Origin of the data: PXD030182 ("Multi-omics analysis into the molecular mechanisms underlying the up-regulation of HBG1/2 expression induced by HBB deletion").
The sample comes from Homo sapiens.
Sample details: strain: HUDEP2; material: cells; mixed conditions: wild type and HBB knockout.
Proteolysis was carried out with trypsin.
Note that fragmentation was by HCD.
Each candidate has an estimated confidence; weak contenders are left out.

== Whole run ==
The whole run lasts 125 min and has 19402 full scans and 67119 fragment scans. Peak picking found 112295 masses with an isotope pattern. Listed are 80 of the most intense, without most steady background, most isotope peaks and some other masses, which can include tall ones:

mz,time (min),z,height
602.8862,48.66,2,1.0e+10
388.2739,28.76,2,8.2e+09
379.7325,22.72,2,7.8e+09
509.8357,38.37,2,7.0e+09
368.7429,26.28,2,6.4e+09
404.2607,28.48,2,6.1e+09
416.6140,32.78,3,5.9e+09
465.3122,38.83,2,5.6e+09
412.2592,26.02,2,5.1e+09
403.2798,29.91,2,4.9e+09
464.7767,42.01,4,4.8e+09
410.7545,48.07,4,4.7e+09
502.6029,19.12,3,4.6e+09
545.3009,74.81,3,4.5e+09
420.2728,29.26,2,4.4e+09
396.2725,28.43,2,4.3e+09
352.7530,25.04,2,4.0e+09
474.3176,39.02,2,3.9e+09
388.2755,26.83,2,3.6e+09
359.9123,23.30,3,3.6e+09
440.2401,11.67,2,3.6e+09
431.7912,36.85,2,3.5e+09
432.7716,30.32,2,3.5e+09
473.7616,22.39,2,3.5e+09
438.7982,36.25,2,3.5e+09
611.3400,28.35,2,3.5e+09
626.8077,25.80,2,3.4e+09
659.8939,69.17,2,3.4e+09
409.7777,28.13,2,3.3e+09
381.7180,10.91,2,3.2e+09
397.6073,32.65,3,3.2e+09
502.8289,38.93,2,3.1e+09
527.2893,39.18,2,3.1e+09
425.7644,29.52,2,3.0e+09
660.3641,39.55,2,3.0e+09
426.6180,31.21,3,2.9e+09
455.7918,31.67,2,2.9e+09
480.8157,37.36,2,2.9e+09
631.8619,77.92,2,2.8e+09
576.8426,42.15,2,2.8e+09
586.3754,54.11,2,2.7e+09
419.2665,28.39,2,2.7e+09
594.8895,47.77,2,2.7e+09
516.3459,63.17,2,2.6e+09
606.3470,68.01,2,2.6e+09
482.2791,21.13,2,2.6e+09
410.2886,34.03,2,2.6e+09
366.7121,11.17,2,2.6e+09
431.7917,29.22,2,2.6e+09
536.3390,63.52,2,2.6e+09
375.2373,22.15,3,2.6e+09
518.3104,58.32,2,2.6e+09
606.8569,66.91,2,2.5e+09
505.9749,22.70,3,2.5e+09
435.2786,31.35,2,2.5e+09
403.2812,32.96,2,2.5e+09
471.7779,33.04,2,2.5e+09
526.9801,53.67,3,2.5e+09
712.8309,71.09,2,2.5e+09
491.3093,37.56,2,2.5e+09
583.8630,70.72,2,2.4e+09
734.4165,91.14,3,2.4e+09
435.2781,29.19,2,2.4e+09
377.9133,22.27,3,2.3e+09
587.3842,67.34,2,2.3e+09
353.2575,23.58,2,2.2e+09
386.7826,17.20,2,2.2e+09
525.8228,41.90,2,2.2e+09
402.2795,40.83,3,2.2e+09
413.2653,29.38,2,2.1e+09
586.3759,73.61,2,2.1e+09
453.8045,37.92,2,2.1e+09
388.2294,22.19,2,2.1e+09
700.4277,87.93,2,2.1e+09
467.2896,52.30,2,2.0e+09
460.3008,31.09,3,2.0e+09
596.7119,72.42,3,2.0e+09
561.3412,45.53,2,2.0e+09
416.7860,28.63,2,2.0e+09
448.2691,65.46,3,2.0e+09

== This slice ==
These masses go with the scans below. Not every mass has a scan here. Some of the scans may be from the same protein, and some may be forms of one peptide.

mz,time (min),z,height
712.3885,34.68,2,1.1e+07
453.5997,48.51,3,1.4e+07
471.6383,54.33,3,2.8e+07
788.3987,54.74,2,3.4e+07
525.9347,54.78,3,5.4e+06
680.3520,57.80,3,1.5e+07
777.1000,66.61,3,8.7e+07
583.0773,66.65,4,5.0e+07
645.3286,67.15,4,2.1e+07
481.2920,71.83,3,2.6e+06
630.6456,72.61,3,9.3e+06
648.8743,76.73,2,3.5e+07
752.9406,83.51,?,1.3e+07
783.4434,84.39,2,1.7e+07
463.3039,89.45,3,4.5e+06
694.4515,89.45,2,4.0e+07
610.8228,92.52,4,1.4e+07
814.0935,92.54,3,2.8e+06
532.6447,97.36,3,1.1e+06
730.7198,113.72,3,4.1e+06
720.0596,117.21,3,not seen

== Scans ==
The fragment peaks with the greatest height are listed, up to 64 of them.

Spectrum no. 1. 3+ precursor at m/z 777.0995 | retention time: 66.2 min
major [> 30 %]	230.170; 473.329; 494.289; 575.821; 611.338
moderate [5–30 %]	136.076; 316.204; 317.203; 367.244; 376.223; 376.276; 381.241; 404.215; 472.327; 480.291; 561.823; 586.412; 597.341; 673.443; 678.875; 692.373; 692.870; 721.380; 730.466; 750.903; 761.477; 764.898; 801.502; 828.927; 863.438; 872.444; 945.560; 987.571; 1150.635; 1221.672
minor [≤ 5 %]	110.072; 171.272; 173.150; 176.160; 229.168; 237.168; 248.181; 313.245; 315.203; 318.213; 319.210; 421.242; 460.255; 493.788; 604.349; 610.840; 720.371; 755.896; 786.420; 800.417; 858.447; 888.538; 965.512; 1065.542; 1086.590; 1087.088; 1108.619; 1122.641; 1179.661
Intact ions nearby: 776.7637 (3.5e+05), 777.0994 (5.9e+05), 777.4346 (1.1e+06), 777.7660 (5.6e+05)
Likeliest peptide: [+229.1629]-C[+71.0371]K[+229.1629]PEYAYGSAGSLPK[+229.1629], fairly confident, 90%
From: Peptidyl-prolyl cis-trans isomerase FKBP5 (FKBP5, Q13451)
Fragment assignments:
* 376.276 = y1
* 473.329 = y2
* 237.168 = y2^2
* 586.412 = y3
* 673.443 = y4
* 730.466 = y5
* 801.502 = y6
* 888.538 = y7
* 945.560 = y8
* 1108.619 = y9
* 1179.661 = y10
* 404.215 = b1
* 761.477 = b2
* 381.241 = b2^2
* 987.571 = b4
* 494.289 = b4^2
* 1150.635 = b5
* 575.821 = b5^2
* 1221.672 = b6
* 611.338 = b6^2
* 692.870 = b7^2
* 721.380 = b8^2
* 764.898 = b9^2
* 800.417 = b10^2
* 828.927 = b11^2
* 872.444 = b12^2
* 755.896 = b9-H2O^2
* 863.438 = b12-H2O^2
* 376.223 = a1
* 1122.641 = a5
* 136.076 = imm Y
* 230.170 = intact tag

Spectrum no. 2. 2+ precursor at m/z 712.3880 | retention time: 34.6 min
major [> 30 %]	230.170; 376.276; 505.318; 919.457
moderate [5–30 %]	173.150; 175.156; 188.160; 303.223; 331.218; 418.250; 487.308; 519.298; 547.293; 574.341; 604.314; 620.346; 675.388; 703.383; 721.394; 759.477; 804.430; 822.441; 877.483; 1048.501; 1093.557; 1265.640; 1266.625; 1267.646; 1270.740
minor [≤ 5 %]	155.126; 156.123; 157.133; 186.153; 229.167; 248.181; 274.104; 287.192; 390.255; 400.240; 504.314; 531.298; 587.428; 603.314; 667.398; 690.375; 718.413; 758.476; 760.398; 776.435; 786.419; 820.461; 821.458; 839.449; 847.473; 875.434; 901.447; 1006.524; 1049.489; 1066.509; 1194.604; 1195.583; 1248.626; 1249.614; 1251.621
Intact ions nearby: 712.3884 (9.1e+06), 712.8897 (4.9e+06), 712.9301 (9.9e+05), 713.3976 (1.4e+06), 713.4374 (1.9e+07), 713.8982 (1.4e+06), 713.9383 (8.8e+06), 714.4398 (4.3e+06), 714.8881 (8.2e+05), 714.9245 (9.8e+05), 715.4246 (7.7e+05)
Likeliest peptide: (+229.16)-TSEGVTN(+0.98)EK(+229.16), confident, 99%
From: Peptidyl-prolyl cis-trans isomerase FKBP5 (FKBP5, Q13451)
Fragment assignments:
* 376.276 = y1
* 505.318 = y2
* 620.346 = y3
* 721.394 = y4
* 820.461 = y5
* 877.483 = y6
* 1006.524 = y7
* 1093.557 = y8
* 331.218 = b1
* 418.250 = b2
* 547.293 = b3
* 604.314 = b4
* 703.383 = b5
* 804.430 = b6
* 919.457 = b7
* 1048.501 = b8
* 487.308 = y2-H2O
* 603.314 = y3-NH3
* 400.240 = b2-H2O
* 786.419 = b6-H2O
* 901.447 = b7-H2O
* 303.223 = a1
* 390.255 = a2
* 519.298 = a3
* 675.388 = a5
* 776.435 = a6
* 274.104 = internal-SEG
* 230.170 = intact tag

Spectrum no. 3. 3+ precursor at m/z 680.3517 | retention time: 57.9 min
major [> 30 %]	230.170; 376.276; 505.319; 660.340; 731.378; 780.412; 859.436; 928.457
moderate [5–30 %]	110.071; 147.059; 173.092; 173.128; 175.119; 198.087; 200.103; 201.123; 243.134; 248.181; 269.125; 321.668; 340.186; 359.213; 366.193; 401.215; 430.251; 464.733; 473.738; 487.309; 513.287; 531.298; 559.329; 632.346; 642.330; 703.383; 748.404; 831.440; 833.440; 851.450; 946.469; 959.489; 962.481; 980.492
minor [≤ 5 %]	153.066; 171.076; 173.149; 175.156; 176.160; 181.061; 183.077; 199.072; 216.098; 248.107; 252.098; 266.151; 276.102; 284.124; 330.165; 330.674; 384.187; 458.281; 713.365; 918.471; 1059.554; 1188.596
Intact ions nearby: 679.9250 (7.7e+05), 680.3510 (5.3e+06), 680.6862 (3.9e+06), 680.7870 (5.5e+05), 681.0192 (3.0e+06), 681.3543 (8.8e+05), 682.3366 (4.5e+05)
Likeliest peptide: [+229.1629]-EATEAQSLEATC[+71.0371]EK[+229.1629], fairly confident, 90%
From: Melanoma inhibitory activity protein 2 (MIA2, Q96PC5) (or a close relative)
Fragment assignments:
* 376.276 = y1
* 505.319 = y2
* 340.186 = y3^2
* 780.412 = y4
* 851.450 = y5
* 980.492 = y6
* 359.213 = b1
* 430.251 = b2
* 531.298 = b3
* 660.340 = b4
* 731.378 = b5
* 859.436 = b6
* 946.469 = b7
* 1059.554 = b8
* 1188.596 = b9
* 487.309 = y2-H2O
* 833.440 = y5-H2O
* 962.481 = y6-H2O
* 513.287 = b3-H2O
* 642.330 = b4-H2O
* 713.365 = b5-H2O
* 928.457 = b7-H2O
* 632.346 = a4
* 703.383 = a5
* 831.440 = a6
* 918.471 = a7
* 173.092 = internal-AT
* 173.128 = internal-SL-CO
* 198.087 = internal-QS-H2O
* 200.103 = internal-AQ
* 201.123 = internal-SL
* 216.098 = internal-QS
* 243.134 = internal-LE
* 248.107 = internal-TC[+71.0371]-CO
* 276.102 = internal-TC[+71.0371]
* 330.165 = internal-SLE
* 230.170 = intact tag

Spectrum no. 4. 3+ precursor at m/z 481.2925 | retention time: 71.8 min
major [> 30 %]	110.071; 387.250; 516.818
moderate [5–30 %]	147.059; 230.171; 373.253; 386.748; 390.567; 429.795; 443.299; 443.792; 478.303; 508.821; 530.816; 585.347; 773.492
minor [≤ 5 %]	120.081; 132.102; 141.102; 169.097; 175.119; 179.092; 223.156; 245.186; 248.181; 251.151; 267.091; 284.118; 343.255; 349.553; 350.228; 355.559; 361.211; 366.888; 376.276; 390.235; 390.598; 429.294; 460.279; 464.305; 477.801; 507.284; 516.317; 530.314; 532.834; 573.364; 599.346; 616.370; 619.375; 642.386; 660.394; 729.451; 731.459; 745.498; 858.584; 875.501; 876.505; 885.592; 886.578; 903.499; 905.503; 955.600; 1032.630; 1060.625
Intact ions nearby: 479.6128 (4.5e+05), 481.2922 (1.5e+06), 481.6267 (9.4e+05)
Likeliest peptide: [+229.1629]-K[+229.1629]GEIC[+71.0371]HLL, tentative, 45%
From: Peptidyl-prolyl cis-trans isomerase FKBP5 (FKBP5, Q13451), if the peptide is right
Fragment assignments:
* 132.102 = y1
* 245.186 = y2
* 773.492 = b3
* 387.250 = b3^2
* 886.578 = b4
* 443.792 = b4^2
* 1060.625 = b5
* 530.816 = b5^2
* 599.346 = b6^2
* 745.498 = a3
* 858.584 = a4
* 1032.630 = a5
* 223.156 = internal-HL-CO
* 251.151 = internal-HL
* 110.071 = imm H
* 230.171 = intact tag

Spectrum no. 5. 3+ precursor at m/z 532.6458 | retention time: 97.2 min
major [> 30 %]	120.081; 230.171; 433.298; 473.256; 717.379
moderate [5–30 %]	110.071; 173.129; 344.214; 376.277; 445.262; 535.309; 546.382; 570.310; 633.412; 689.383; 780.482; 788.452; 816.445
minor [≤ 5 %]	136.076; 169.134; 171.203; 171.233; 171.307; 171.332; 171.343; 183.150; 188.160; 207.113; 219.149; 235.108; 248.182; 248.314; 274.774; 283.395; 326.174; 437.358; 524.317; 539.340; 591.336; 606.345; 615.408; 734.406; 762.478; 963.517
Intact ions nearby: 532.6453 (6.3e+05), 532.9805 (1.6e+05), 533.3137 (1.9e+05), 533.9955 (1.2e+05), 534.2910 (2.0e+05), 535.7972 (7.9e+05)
Likeliest peptide: (+229.16)-NEPFVFSLGK(+229.16), confident, 99%
From: Peptidyl-prolyl cis-trans isomerase FKBP5 (FKBP5, Q13451)
Fragment assignments:
* 376.277 = y1
* 433.298 = y2
* 546.382 = y3
* 633.412 = y4
* 780.482 = y5
* 344.214 = b1
* 473.256 = b2
* 570.310 = b3
* 717.379 = b4
* 816.445 = b5
* 963.517 = b6
* 615.408 = y4-H2O
* 762.478 = y5-H2O
* 445.262 = a2
* 689.383 = a4
* 788.452 = a5
* 207.113 = internal-FS-CO
* 235.108 = internal-FS
* 120.081 = imm F
* 230.171 = intact tag

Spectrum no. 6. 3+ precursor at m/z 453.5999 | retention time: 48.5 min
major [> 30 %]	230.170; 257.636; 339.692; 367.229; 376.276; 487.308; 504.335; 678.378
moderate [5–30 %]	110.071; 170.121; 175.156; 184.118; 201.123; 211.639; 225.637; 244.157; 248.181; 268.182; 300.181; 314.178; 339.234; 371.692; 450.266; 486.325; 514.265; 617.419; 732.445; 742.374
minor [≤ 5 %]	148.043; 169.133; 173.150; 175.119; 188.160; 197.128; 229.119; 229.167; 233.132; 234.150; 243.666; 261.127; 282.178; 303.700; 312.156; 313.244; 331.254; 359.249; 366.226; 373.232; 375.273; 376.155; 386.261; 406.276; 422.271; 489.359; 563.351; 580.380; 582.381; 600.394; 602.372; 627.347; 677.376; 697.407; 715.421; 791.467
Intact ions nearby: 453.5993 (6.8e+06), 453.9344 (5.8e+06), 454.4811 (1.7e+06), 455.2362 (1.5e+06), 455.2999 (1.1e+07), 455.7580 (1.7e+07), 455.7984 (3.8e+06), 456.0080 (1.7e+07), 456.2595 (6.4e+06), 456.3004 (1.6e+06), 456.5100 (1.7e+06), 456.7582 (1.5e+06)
Likeliest peptide: (+229.16)-HM(+15.99)LDLQK(+229.16), confident, 99%
From: Endophilin-B2 (SH3GLB2, Q9NR46)
Fragment assignments:
* 376.276 = y1
* 504.335 = y2
* 617.419 = y3
* 732.445 = y4
* 367.229 = b1
* 184.118 = b1^2
* 514.265 = b2
* 257.636 = b2^2
* 627.347 = b3
* 314.178 = b3^2
* 742.374 = b4
* 371.692 = b4^2
* 359.249 = y1-NH3
* 486.325 = y2-H2O
* 487.308 = y2-NH3
* 244.157 = y2-NH3^2
* 600.394 = y3-NH3
* 715.421 = y4-NH3
* 450.266 = b2-CH4SO
* 563.351 = b3-CH4SO
* 678.378 = b4-CH4SO
* 791.467 = b5-CH4SO
* 339.234 = a1
* 201.123 = internal-LD-CO
* 229.119 = internal-LD
* 233.132 = internal-M(+15.99)L-CO
* 261.127 = internal-M(+15.99)L
* 376.155 = internal-M(+15.99)LD
* 110.071 = imm H
* 230.170 = intact tag

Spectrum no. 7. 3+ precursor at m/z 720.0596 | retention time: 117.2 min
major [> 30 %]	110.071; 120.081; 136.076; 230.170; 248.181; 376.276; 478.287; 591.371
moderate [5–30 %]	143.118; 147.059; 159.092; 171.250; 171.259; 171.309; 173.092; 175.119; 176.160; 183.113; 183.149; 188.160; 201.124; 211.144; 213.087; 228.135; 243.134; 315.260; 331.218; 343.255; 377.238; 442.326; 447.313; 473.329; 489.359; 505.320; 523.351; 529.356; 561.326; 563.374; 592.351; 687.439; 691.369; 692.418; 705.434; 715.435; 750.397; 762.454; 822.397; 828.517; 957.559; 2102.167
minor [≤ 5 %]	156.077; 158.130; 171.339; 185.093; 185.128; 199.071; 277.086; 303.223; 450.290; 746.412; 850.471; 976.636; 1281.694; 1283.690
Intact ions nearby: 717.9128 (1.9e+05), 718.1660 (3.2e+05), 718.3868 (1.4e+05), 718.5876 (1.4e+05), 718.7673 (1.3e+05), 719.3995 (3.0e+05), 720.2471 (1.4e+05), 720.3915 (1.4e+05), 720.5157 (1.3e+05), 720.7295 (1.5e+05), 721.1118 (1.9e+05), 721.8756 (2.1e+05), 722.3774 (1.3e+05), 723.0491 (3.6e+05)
Likeliest peptide: (+229.16)-IVSWLEM(+15.99)EYGLSEK(+229.16), confident, 99%
From: Peptidyl-prolyl cis-trans isomerase FKBP5 (FKBP5, Q13451)
Fragment assignments:
* 376.276 = y1
* 505.320 = y2
* 592.351 = y3
* 705.434 = y4
* 762.454 = y5
* 343.255 = b1
* 442.326 = b2
* 529.356 = b3
* 715.435 = b4
* 828.517 = b5
* 957.559 = b6
* 315.260 = a1
* 687.439 = a4
* 136.076 = imm Y
* 159.092 = imm W
* 230.170 = intact tag

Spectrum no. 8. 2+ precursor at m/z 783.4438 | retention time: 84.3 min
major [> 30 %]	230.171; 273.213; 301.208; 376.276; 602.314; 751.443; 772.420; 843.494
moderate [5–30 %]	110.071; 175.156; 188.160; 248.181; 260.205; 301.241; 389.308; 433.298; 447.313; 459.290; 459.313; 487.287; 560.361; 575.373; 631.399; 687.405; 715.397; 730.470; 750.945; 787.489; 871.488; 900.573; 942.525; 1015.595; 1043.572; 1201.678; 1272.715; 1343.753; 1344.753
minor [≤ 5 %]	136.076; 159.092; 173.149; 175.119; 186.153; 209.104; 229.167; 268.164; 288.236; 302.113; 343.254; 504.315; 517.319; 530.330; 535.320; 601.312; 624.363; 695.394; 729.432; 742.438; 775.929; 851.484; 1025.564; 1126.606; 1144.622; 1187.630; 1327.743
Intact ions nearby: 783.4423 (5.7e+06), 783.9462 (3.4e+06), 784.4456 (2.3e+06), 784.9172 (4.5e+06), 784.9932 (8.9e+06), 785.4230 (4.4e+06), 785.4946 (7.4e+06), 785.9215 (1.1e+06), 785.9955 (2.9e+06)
Likeliest peptide: (+229.16)-AWDIGVATM(+15.99)K(+229.16), confident, 99%
From: Peptidyl-prolyl cis-trans isomerase FKBP5 (FKBP5, Q13451)
Fragment assignments:
* 376.276 = y1
* 624.363 = y3
* 695.394 = y4
* 851.484 = y6
* 301.208 = b1
* 487.287 = b2
* 602.314 = b3
* 715.397 = b4
* 772.420 = b5
* 871.488 = b6
* 942.525 = b7
* 1043.572 = b8
* 459.313 = y2-CH4SO
* 560.361 = y3-CH4SO
* 631.399 = y4-CH4SO
* 730.470 = y5-CH4SO
* 787.489 = y6-CH4SO
* 900.573 = y7-CH4SO
* 1015.595 = y8-CH4SO
* 1201.678 = y9-CH4SO
* 1025.564 = b8-H2O
* 1126.606 = b9-CH4SO
* 273.213 = a1
* 459.290 = a2
* 687.405 = a4
* 843.494 = a6
* 751.443 = precursor-CH4SO^2
* 159.092 = imm W
* 230.171 = intact tag

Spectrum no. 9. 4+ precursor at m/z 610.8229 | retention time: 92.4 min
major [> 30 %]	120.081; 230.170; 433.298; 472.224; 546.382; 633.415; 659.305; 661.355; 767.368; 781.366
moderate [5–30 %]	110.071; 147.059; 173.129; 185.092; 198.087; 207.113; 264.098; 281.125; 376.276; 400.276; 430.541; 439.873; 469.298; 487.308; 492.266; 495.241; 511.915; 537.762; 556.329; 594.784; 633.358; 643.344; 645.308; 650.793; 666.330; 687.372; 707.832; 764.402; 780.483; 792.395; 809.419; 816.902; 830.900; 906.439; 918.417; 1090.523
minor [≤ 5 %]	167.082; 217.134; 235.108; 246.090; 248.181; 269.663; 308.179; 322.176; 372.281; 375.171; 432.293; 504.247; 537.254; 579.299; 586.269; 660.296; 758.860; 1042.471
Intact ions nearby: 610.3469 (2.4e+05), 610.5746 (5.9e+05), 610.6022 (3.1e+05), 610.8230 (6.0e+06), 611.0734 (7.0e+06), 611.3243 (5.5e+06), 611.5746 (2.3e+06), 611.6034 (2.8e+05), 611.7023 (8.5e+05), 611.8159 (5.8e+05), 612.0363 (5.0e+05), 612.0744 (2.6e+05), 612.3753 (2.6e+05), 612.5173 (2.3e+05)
Compared with scan 5, this peptide measures about 844.35 Da heavier. Recurring here: scan 5's y1, y2, y3, y4 and y5.
Likeliest peptide: (+229.16)-FDSSHDRNEPFVFSLGK(+229.16), confident, 99%
From: Peptidyl-prolyl cis-trans isomerase FKBP5 (FKBP5, Q13451)
Fragment assignments:
* 376.276 = y1
* 433.298 = y2
* 546.382 = y3
* 633.415 = y4
* 780.483 = y5
* 492.266 = b2
* 579.299 = b3
* 666.330 = b4
* 918.417 = b6
* 537.762 = b7^2
* 594.784 = b8^2
* 659.305 = b9^2
* 439.873 = b9^3
* 707.832 = b10^2
* 472.224 = b10^3
* 781.366 = b11^2
* 830.900 = b12^2
* 586.269 = b8-NH3^2
* 650.793 = b9-NH3^2
* 207.113 = internal-FS-CO
* 235.108 = internal-FS
* 110.071 = imm H
* 120.081 = imm F
* 230.170 = intact tag

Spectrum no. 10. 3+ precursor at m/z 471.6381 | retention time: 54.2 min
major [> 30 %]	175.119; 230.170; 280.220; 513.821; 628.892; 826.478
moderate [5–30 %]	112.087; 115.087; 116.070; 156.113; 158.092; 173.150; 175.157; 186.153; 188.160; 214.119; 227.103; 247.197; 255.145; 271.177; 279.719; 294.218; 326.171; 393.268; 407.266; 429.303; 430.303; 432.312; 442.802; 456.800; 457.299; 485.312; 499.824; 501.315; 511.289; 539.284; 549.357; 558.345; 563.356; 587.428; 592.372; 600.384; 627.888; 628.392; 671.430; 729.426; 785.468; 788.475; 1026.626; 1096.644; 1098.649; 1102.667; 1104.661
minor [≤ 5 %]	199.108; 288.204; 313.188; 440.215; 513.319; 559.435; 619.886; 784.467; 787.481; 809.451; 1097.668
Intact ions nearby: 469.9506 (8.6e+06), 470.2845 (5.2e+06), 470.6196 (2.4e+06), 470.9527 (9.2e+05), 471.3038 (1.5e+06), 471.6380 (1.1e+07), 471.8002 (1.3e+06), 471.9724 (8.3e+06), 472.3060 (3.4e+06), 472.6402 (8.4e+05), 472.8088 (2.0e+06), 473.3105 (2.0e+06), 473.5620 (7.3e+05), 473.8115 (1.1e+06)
Likeliest peptide: (+229.16)-K(+229.16)PEVGGVIR, confident, 99%
From: Large ribosomal subunit protein uL11m (MRPL11, Q9Y3B7)
Fragment assignments:
* 175.119 = y1
* 288.204 = y2
* 501.315 = y5
* 600.384 = y6
* 729.426 = y7
* 826.478 = y8
* 587.428 = b1
* 294.218 = b1^2
* 407.266 = b3^2
* 456.800 = b4^2
* 485.312 = b5^2
* 1026.626 = b6
* 513.821 = b6^2
* 563.356 = b7^2
* 158.092 = y1-NH3
* 271.177 = y2-NH3
* 809.451 = y8-NH3
* 559.435 = a1
* 199.108 = internal-PE-CO
* 214.119 = internal-VGG
* 227.103 = internal-PE
* 313.188 = internal-VGGV
* 326.171 = internal-PEV
* 440.215 = internal-PEVGG
* 539.284 = internal-PEVGGV
* 112.087 = imm R-NH3
* 230.170 = intact tag

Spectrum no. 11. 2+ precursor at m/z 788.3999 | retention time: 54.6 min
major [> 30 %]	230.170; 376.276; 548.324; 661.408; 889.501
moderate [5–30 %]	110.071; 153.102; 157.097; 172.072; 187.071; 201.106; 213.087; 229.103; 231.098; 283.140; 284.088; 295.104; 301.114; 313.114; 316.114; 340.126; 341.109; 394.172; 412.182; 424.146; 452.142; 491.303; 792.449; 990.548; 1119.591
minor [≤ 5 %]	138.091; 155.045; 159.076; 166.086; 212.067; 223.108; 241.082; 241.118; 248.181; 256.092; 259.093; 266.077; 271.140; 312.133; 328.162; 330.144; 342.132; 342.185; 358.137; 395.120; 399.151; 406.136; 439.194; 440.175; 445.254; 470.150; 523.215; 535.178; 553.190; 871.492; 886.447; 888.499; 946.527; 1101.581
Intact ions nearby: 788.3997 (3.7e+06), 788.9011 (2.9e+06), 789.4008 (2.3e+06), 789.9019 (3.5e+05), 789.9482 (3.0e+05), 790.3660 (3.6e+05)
Likeliest peptide: VGNGEETPMIGDK(+229.16), confident, 99%
From: Peptidyl-prolyl cis-trans isomerase FKBP5 (FKBP5, Q13451)
Fragment assignments:
* 376.276 = y1
* 491.303 = y2
* 548.324 = y3
* 661.408 = y4
* 792.449 = y5
* 889.501 = y6
* 445.254 = y6^2
* 990.548 = y7
* 1119.591 = y8
* 157.097 = b2
* 271.140 = b3
* 328.162 = b4
* 871.492 = y6-H2O
* 1101.581 = y8-H2O
* 439.194 = b5-H2O
* 440.175 = b5-NH3
* 159.076 = internal-GE-CO
* 172.072 = internal-GN
* 187.071 = internal-GE
* 213.087 = internal-ET-H2O
* 231.098 = internal-ET
* 241.082 = internal-EE-H2O
* 259.093 = internal-EE
* 301.114 = internal-NGE
* 316.114 = internal-GEE
* 342.185 = internal-PMI
* 358.137 = internal-GNGE
* 230.170 = intact tag

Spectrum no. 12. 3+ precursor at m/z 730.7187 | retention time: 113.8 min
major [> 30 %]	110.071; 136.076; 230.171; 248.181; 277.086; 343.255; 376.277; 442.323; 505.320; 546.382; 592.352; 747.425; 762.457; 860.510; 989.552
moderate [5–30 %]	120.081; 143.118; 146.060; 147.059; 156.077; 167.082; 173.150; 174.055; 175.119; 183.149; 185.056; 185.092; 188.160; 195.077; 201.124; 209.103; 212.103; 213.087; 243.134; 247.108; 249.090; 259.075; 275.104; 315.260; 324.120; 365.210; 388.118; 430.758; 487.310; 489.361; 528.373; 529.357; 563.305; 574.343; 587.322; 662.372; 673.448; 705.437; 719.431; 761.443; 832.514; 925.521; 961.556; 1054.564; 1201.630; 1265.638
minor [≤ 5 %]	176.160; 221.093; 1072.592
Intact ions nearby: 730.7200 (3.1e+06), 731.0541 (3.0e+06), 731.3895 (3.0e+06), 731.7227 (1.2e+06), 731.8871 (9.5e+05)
Against scan 7, the neutral mass is about 31.98 Da heavier. The peaks in common include scan 7's b1, b2, b3, y1, y2, y3, y4 and y5. Moved by the same mass: that scan's b4 to 747.425, b5 to 860.510, b6 to 989.552.
Likeliest peptide: (+229.16)-IVSW(+31.99)LEM(+15.99)EYGLSEK(+229.16), fairly confident, 90%
From: Peptidyl-prolyl cis-trans isomerase FKBP5 (FKBP5, Q13451)
Fragment assignments:
* 376.277 = y1
* 505.320 = y2
* 592.352 = y3
* 705.437 = y4
* 762.457 = y5
* 925.521 = y6
* 1054.564 = y7
* 343.255 = b1
* 442.323 = b2
* 529.357 = b3
* 747.425 = b4
* 860.510 = b5
* 989.552 = b6
* 1265.638 = b8
* 487.310 = y2-H2O
* 574.343 = y3-H2O
* 1072.592 = b7-CH4SO
* 1201.630 = b8-CH4SO
* 315.260 = a1
* 719.431 = a4
* 832.514 = a5
* 961.556 = a6
* 201.124 = internal-LS
* 221.093 = internal-YG
* 243.134 = internal-LE
* 249.090 = internal-EM(+15.99)-CO
* 259.075 = internal-EM(+15.99)-H2O
* 277.086 = internal-EM(+15.99)
* 136.076 = imm Y
* 230.171 = intact tag

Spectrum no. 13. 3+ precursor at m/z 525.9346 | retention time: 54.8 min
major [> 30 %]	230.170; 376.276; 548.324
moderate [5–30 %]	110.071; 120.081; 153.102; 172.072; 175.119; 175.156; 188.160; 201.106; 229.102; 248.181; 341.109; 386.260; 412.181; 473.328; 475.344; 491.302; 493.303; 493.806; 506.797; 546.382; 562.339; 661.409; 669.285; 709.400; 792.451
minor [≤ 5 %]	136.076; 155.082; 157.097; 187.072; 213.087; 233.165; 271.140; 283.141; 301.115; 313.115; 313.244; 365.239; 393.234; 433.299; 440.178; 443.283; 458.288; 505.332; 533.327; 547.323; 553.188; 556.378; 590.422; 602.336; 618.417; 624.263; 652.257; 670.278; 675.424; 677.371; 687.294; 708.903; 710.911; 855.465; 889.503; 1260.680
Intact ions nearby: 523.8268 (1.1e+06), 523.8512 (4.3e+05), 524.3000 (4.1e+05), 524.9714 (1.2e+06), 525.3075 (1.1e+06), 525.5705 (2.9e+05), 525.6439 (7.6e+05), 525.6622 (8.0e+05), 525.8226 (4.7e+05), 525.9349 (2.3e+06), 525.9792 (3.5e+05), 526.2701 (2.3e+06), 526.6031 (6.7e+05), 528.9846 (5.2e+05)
The same neutral mass as scan 11, at another charge and at about the same time. Shared peaks include scan 11's b2, b3, y1, y2, y3, y4, y5 and y6.
Likeliest peptide: VGNGEETPMIGDK(+229.16), confident, 99%
From: Peptidyl-prolyl cis-trans isomerase FKBP5 (FKBP5, Q13451)
Fragment assignments:
* 376.276 = y1
* 491.302 = y2
* 548.324 = y3
* 661.409 = y4
* 792.451 = y5
* 889.503 = y6
* 157.097 = b2
* 271.140 = b3
* 687.294 = b7
* 440.178 = b5-NH3
* 669.285 = b7-H2O
* 301.115 = internal-NGE
* 230.170 = intact tag

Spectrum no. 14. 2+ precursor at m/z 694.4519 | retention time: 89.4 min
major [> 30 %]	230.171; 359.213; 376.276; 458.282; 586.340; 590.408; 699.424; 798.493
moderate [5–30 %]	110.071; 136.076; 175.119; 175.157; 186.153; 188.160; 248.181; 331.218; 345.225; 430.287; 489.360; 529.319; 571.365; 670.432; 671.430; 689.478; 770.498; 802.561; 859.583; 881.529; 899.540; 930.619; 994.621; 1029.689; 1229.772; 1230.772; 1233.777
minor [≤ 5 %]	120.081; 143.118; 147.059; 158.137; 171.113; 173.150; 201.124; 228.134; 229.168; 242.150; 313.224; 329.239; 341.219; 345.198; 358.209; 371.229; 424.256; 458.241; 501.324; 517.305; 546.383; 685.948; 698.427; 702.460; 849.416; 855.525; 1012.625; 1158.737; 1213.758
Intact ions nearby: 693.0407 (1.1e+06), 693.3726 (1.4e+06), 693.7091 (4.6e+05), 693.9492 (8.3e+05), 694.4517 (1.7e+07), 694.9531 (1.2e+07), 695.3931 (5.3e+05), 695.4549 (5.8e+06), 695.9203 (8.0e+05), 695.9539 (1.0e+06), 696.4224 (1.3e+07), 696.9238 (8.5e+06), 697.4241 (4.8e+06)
Likeliest peptide: (+229.16)-EVAGLVTLK(+229.16), confident, 99%
From: Large ribosomal subunit protein uL11m (MRPL11, Q9Y3B7)
Fragment assignments:
* 376.276 = y1
* 489.360 = y2
* 590.408 = y3
* 689.478 = y4
* 802.561 = y5
* 859.583 = y6
* 930.619 = y7
* 1029.689 = y8
* 359.213 = b1
* 458.282 = b2
* 529.319 = b3
* 586.340 = b4
* 699.424 = b5
* 798.493 = b6
* 899.540 = b7
* 1012.625 = b8
* 881.529 = b7-H2O
* 994.621 = b8-H2O
* 331.218 = a1
* 501.324 = a3
* 671.430 = a5
* 770.498 = a6
* 143.118 = internal-VA-CO
* 171.113 = internal-VA
* 201.124 = internal-VT
* 228.134 = internal-VAG
* 242.150 = internal-AGL
* 341.219 = internal-VAGL
* 371.229 = internal-GLVT
* 230.171 = intact tag

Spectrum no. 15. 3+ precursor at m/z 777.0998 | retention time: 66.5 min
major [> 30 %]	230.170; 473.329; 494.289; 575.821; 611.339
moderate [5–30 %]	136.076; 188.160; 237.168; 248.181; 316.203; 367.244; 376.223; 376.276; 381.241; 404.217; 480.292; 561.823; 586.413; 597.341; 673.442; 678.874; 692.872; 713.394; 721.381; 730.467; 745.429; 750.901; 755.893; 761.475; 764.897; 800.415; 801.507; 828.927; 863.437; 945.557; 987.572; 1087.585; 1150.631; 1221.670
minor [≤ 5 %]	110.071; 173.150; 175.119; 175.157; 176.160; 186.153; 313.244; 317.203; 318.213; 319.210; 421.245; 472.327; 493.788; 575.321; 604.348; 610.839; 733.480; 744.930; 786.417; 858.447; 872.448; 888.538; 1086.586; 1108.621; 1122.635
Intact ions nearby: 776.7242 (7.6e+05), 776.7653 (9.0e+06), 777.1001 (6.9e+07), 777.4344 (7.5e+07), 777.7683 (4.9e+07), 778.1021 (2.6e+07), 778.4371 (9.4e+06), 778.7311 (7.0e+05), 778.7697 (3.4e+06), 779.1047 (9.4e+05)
Same precursor as scan 1 and at about the same time. The peaks in common include that scan's y2^2, y3, y4, y5, y6, y7, y8 and y9.
Likeliest peptide: [+229.1629]-C[+71.0371]K[+229.1629]PEYAYGSAGSLPK[+229.1629], fairly confident, 90%
From: Peptidyl-prolyl cis-trans isomerase FKBP5 (FKBP5, Q13451)
Fragment assignments:
* 376.276 = y1
* 473.329 = y2
* 237.168 = y2^2
* 586.413 = y3
* 673.442 = y4
* 730.467 = y5
* 801.507 = y6
* 888.538 = y7
* 945.557 = y8
* 1108.621 = y9
* 404.217 = b1
* 761.475 = b2
* 381.241 = b2^2
* 987.572 = b4
* 494.289 = b4^2
* 1150.631 = b5
* 575.821 = b5^2
* 1221.670 = b6
* 611.339 = b6^2
* 692.872 = b7^2
* 721.381 = b8^2
* 764.897 = b9^2
* 800.415 = b10^2
* 828.927 = b11^2
* 872.448 = b12^2
* 755.893 = b9-H2O^2
* 863.437 = b12-H2O^2
* 376.223 = a1
* 733.480 = a2
* 1122.635 = a5
* 136.076 = imm Y
* 230.170 = intact tag

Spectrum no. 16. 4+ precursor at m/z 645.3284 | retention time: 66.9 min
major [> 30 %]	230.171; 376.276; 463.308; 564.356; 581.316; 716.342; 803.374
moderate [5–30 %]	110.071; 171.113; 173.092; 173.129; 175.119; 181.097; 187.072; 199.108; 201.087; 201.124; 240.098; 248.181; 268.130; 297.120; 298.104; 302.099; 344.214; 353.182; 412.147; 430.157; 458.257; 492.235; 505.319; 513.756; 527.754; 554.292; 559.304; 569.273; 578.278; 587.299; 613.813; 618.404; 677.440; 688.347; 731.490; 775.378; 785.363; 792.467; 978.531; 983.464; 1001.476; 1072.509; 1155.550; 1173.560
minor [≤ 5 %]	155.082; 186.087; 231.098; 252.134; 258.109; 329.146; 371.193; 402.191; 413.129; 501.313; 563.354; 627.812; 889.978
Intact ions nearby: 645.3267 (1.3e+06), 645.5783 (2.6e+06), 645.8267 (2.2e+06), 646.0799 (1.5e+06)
Likeliest peptide: (+229.16)-NNEESPTATVAEQGEDITSK(+229.16), confident, 99%
From: Peptidyl-prolyl cis-trans isomerase FKBP5 (FKBP5, Q13451)
Fragment assignments:
* 376.276 = y1
* 463.308 = y2
* 564.356 = y3
* 677.440 = y4
* 792.467 = y5
* 978.531 = y7
* 344.214 = b1
* 458.257 = b2
* 587.299 = b3
* 716.342 = b4
* 803.374 = b5
* 1001.476 = b7
* 1072.509 = b8
* 1173.560 = b9
* 785.363 = b5-H2O
* 983.464 = b7-H2O
* 1155.550 = b9-H2O
* 559.304 = a3
* 688.347 = a4
* 775.378 = a5
* 155.082 = internal-TA-H2O
* 171.113 = internal-VA
* 173.092 = internal-TA
* 173.129 = internal-TV-CO
* 181.097 = internal-PT-H2O
* 186.087 = internal-QG
* 187.072 = internal-GE
* 199.108 = internal-PT
* 201.087 = internal-AE
* 201.124 = internal-TV
* 240.098 = internal-EQ-H2O
* 258.109 = internal-EQ
* 302.099 = internal-GED
* 329.146 = internal-AEQ
* 371.193 = internal-PTAT
* 430.157 = internal-QGED
* 230.171 = intact tag

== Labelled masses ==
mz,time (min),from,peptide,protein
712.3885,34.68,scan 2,(+229.16)-TSEGVTN(+0.98)EK(+229.16),FKBP5
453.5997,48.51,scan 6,(+229.16)-HM(+15.99)LDLQK(+229.16),SH3GLB2
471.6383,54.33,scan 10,(+229.16)-K(+229.16)PEVGGVIR,MRPL11
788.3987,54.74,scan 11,VGNGEETPMIGDK(+229.16),FKBP5
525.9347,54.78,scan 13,VGNGEETPMIGDK(+229.16),FKBP5
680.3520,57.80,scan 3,[+229.1629]-EATEAQSLEATC[+71.0371]EK[+229.1629],MIA2 (or a close relative)
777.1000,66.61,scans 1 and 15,[+229.1629]-C[+71.0371]K[+229.1629]PEYAYGSAGSLPK[+229.1629],FKBP5
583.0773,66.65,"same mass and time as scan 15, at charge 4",[+229.1629]-C[+71.0371]K[+229.1629]PEYAYGSAGSLPK[+229.1629],FKBP5
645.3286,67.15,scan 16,(+229.16)-NNEESPTATVAEQGEDITSK(+229.16),FKBP5
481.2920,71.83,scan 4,[+229.1629]-K[+229.1629]GEIC[+71.0371]HLL (only a guess),"FKBP5, if the peptide is right"
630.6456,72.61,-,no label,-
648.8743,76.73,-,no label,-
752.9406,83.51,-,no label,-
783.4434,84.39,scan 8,(+229.16)-AWDIGVATM(+15.99)K(+229.16),FKBP5
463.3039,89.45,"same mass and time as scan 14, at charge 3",(+229.16)-EVAGLVTLK(+229.16),MRPL11
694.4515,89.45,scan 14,(+229.16)-EVAGLVTLK(+229.16),MRPL11
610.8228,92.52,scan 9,(+229.16)-FDSSHDRNEPFVFSLGK(+229.16),FKBP5
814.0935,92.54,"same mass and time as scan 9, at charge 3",(+229.16)-FDSSHDRNEPFVFSLGK(+229.16),FKBP5
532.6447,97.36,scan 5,(+229.16)-NEPFVFSLGK(+229.16),FKBP5
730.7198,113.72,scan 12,(+229.16)-IVSW(+31.99)LEM(+15.99)EYGLSEK(+229.16),FKBP5
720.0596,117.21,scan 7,(+229.16)-IVSWLEM(+15.99)EYGLSEK(+229.16),FKBP5

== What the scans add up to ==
- Scans 1, 2, 5, 7, 8, 9, 11, 12, 13, 15 and 16: 8 peptides of Peptidyl-prolyl cis-trans isomerase FKBP5 (FKBP5, Q13451). These scans cover residues 9-28, 40-52, 67-83, 89-98, 107-121, 294-307 and 433-441 of its 457 residues. Scan 4 may belong here too.
- Scans 10 and 14: 2 peptides of Large ribosomal subunit protein uL11m (MRPL11, Q9Y3B7). These scans cover residues 13-21 and 107-115 of its 192 residues.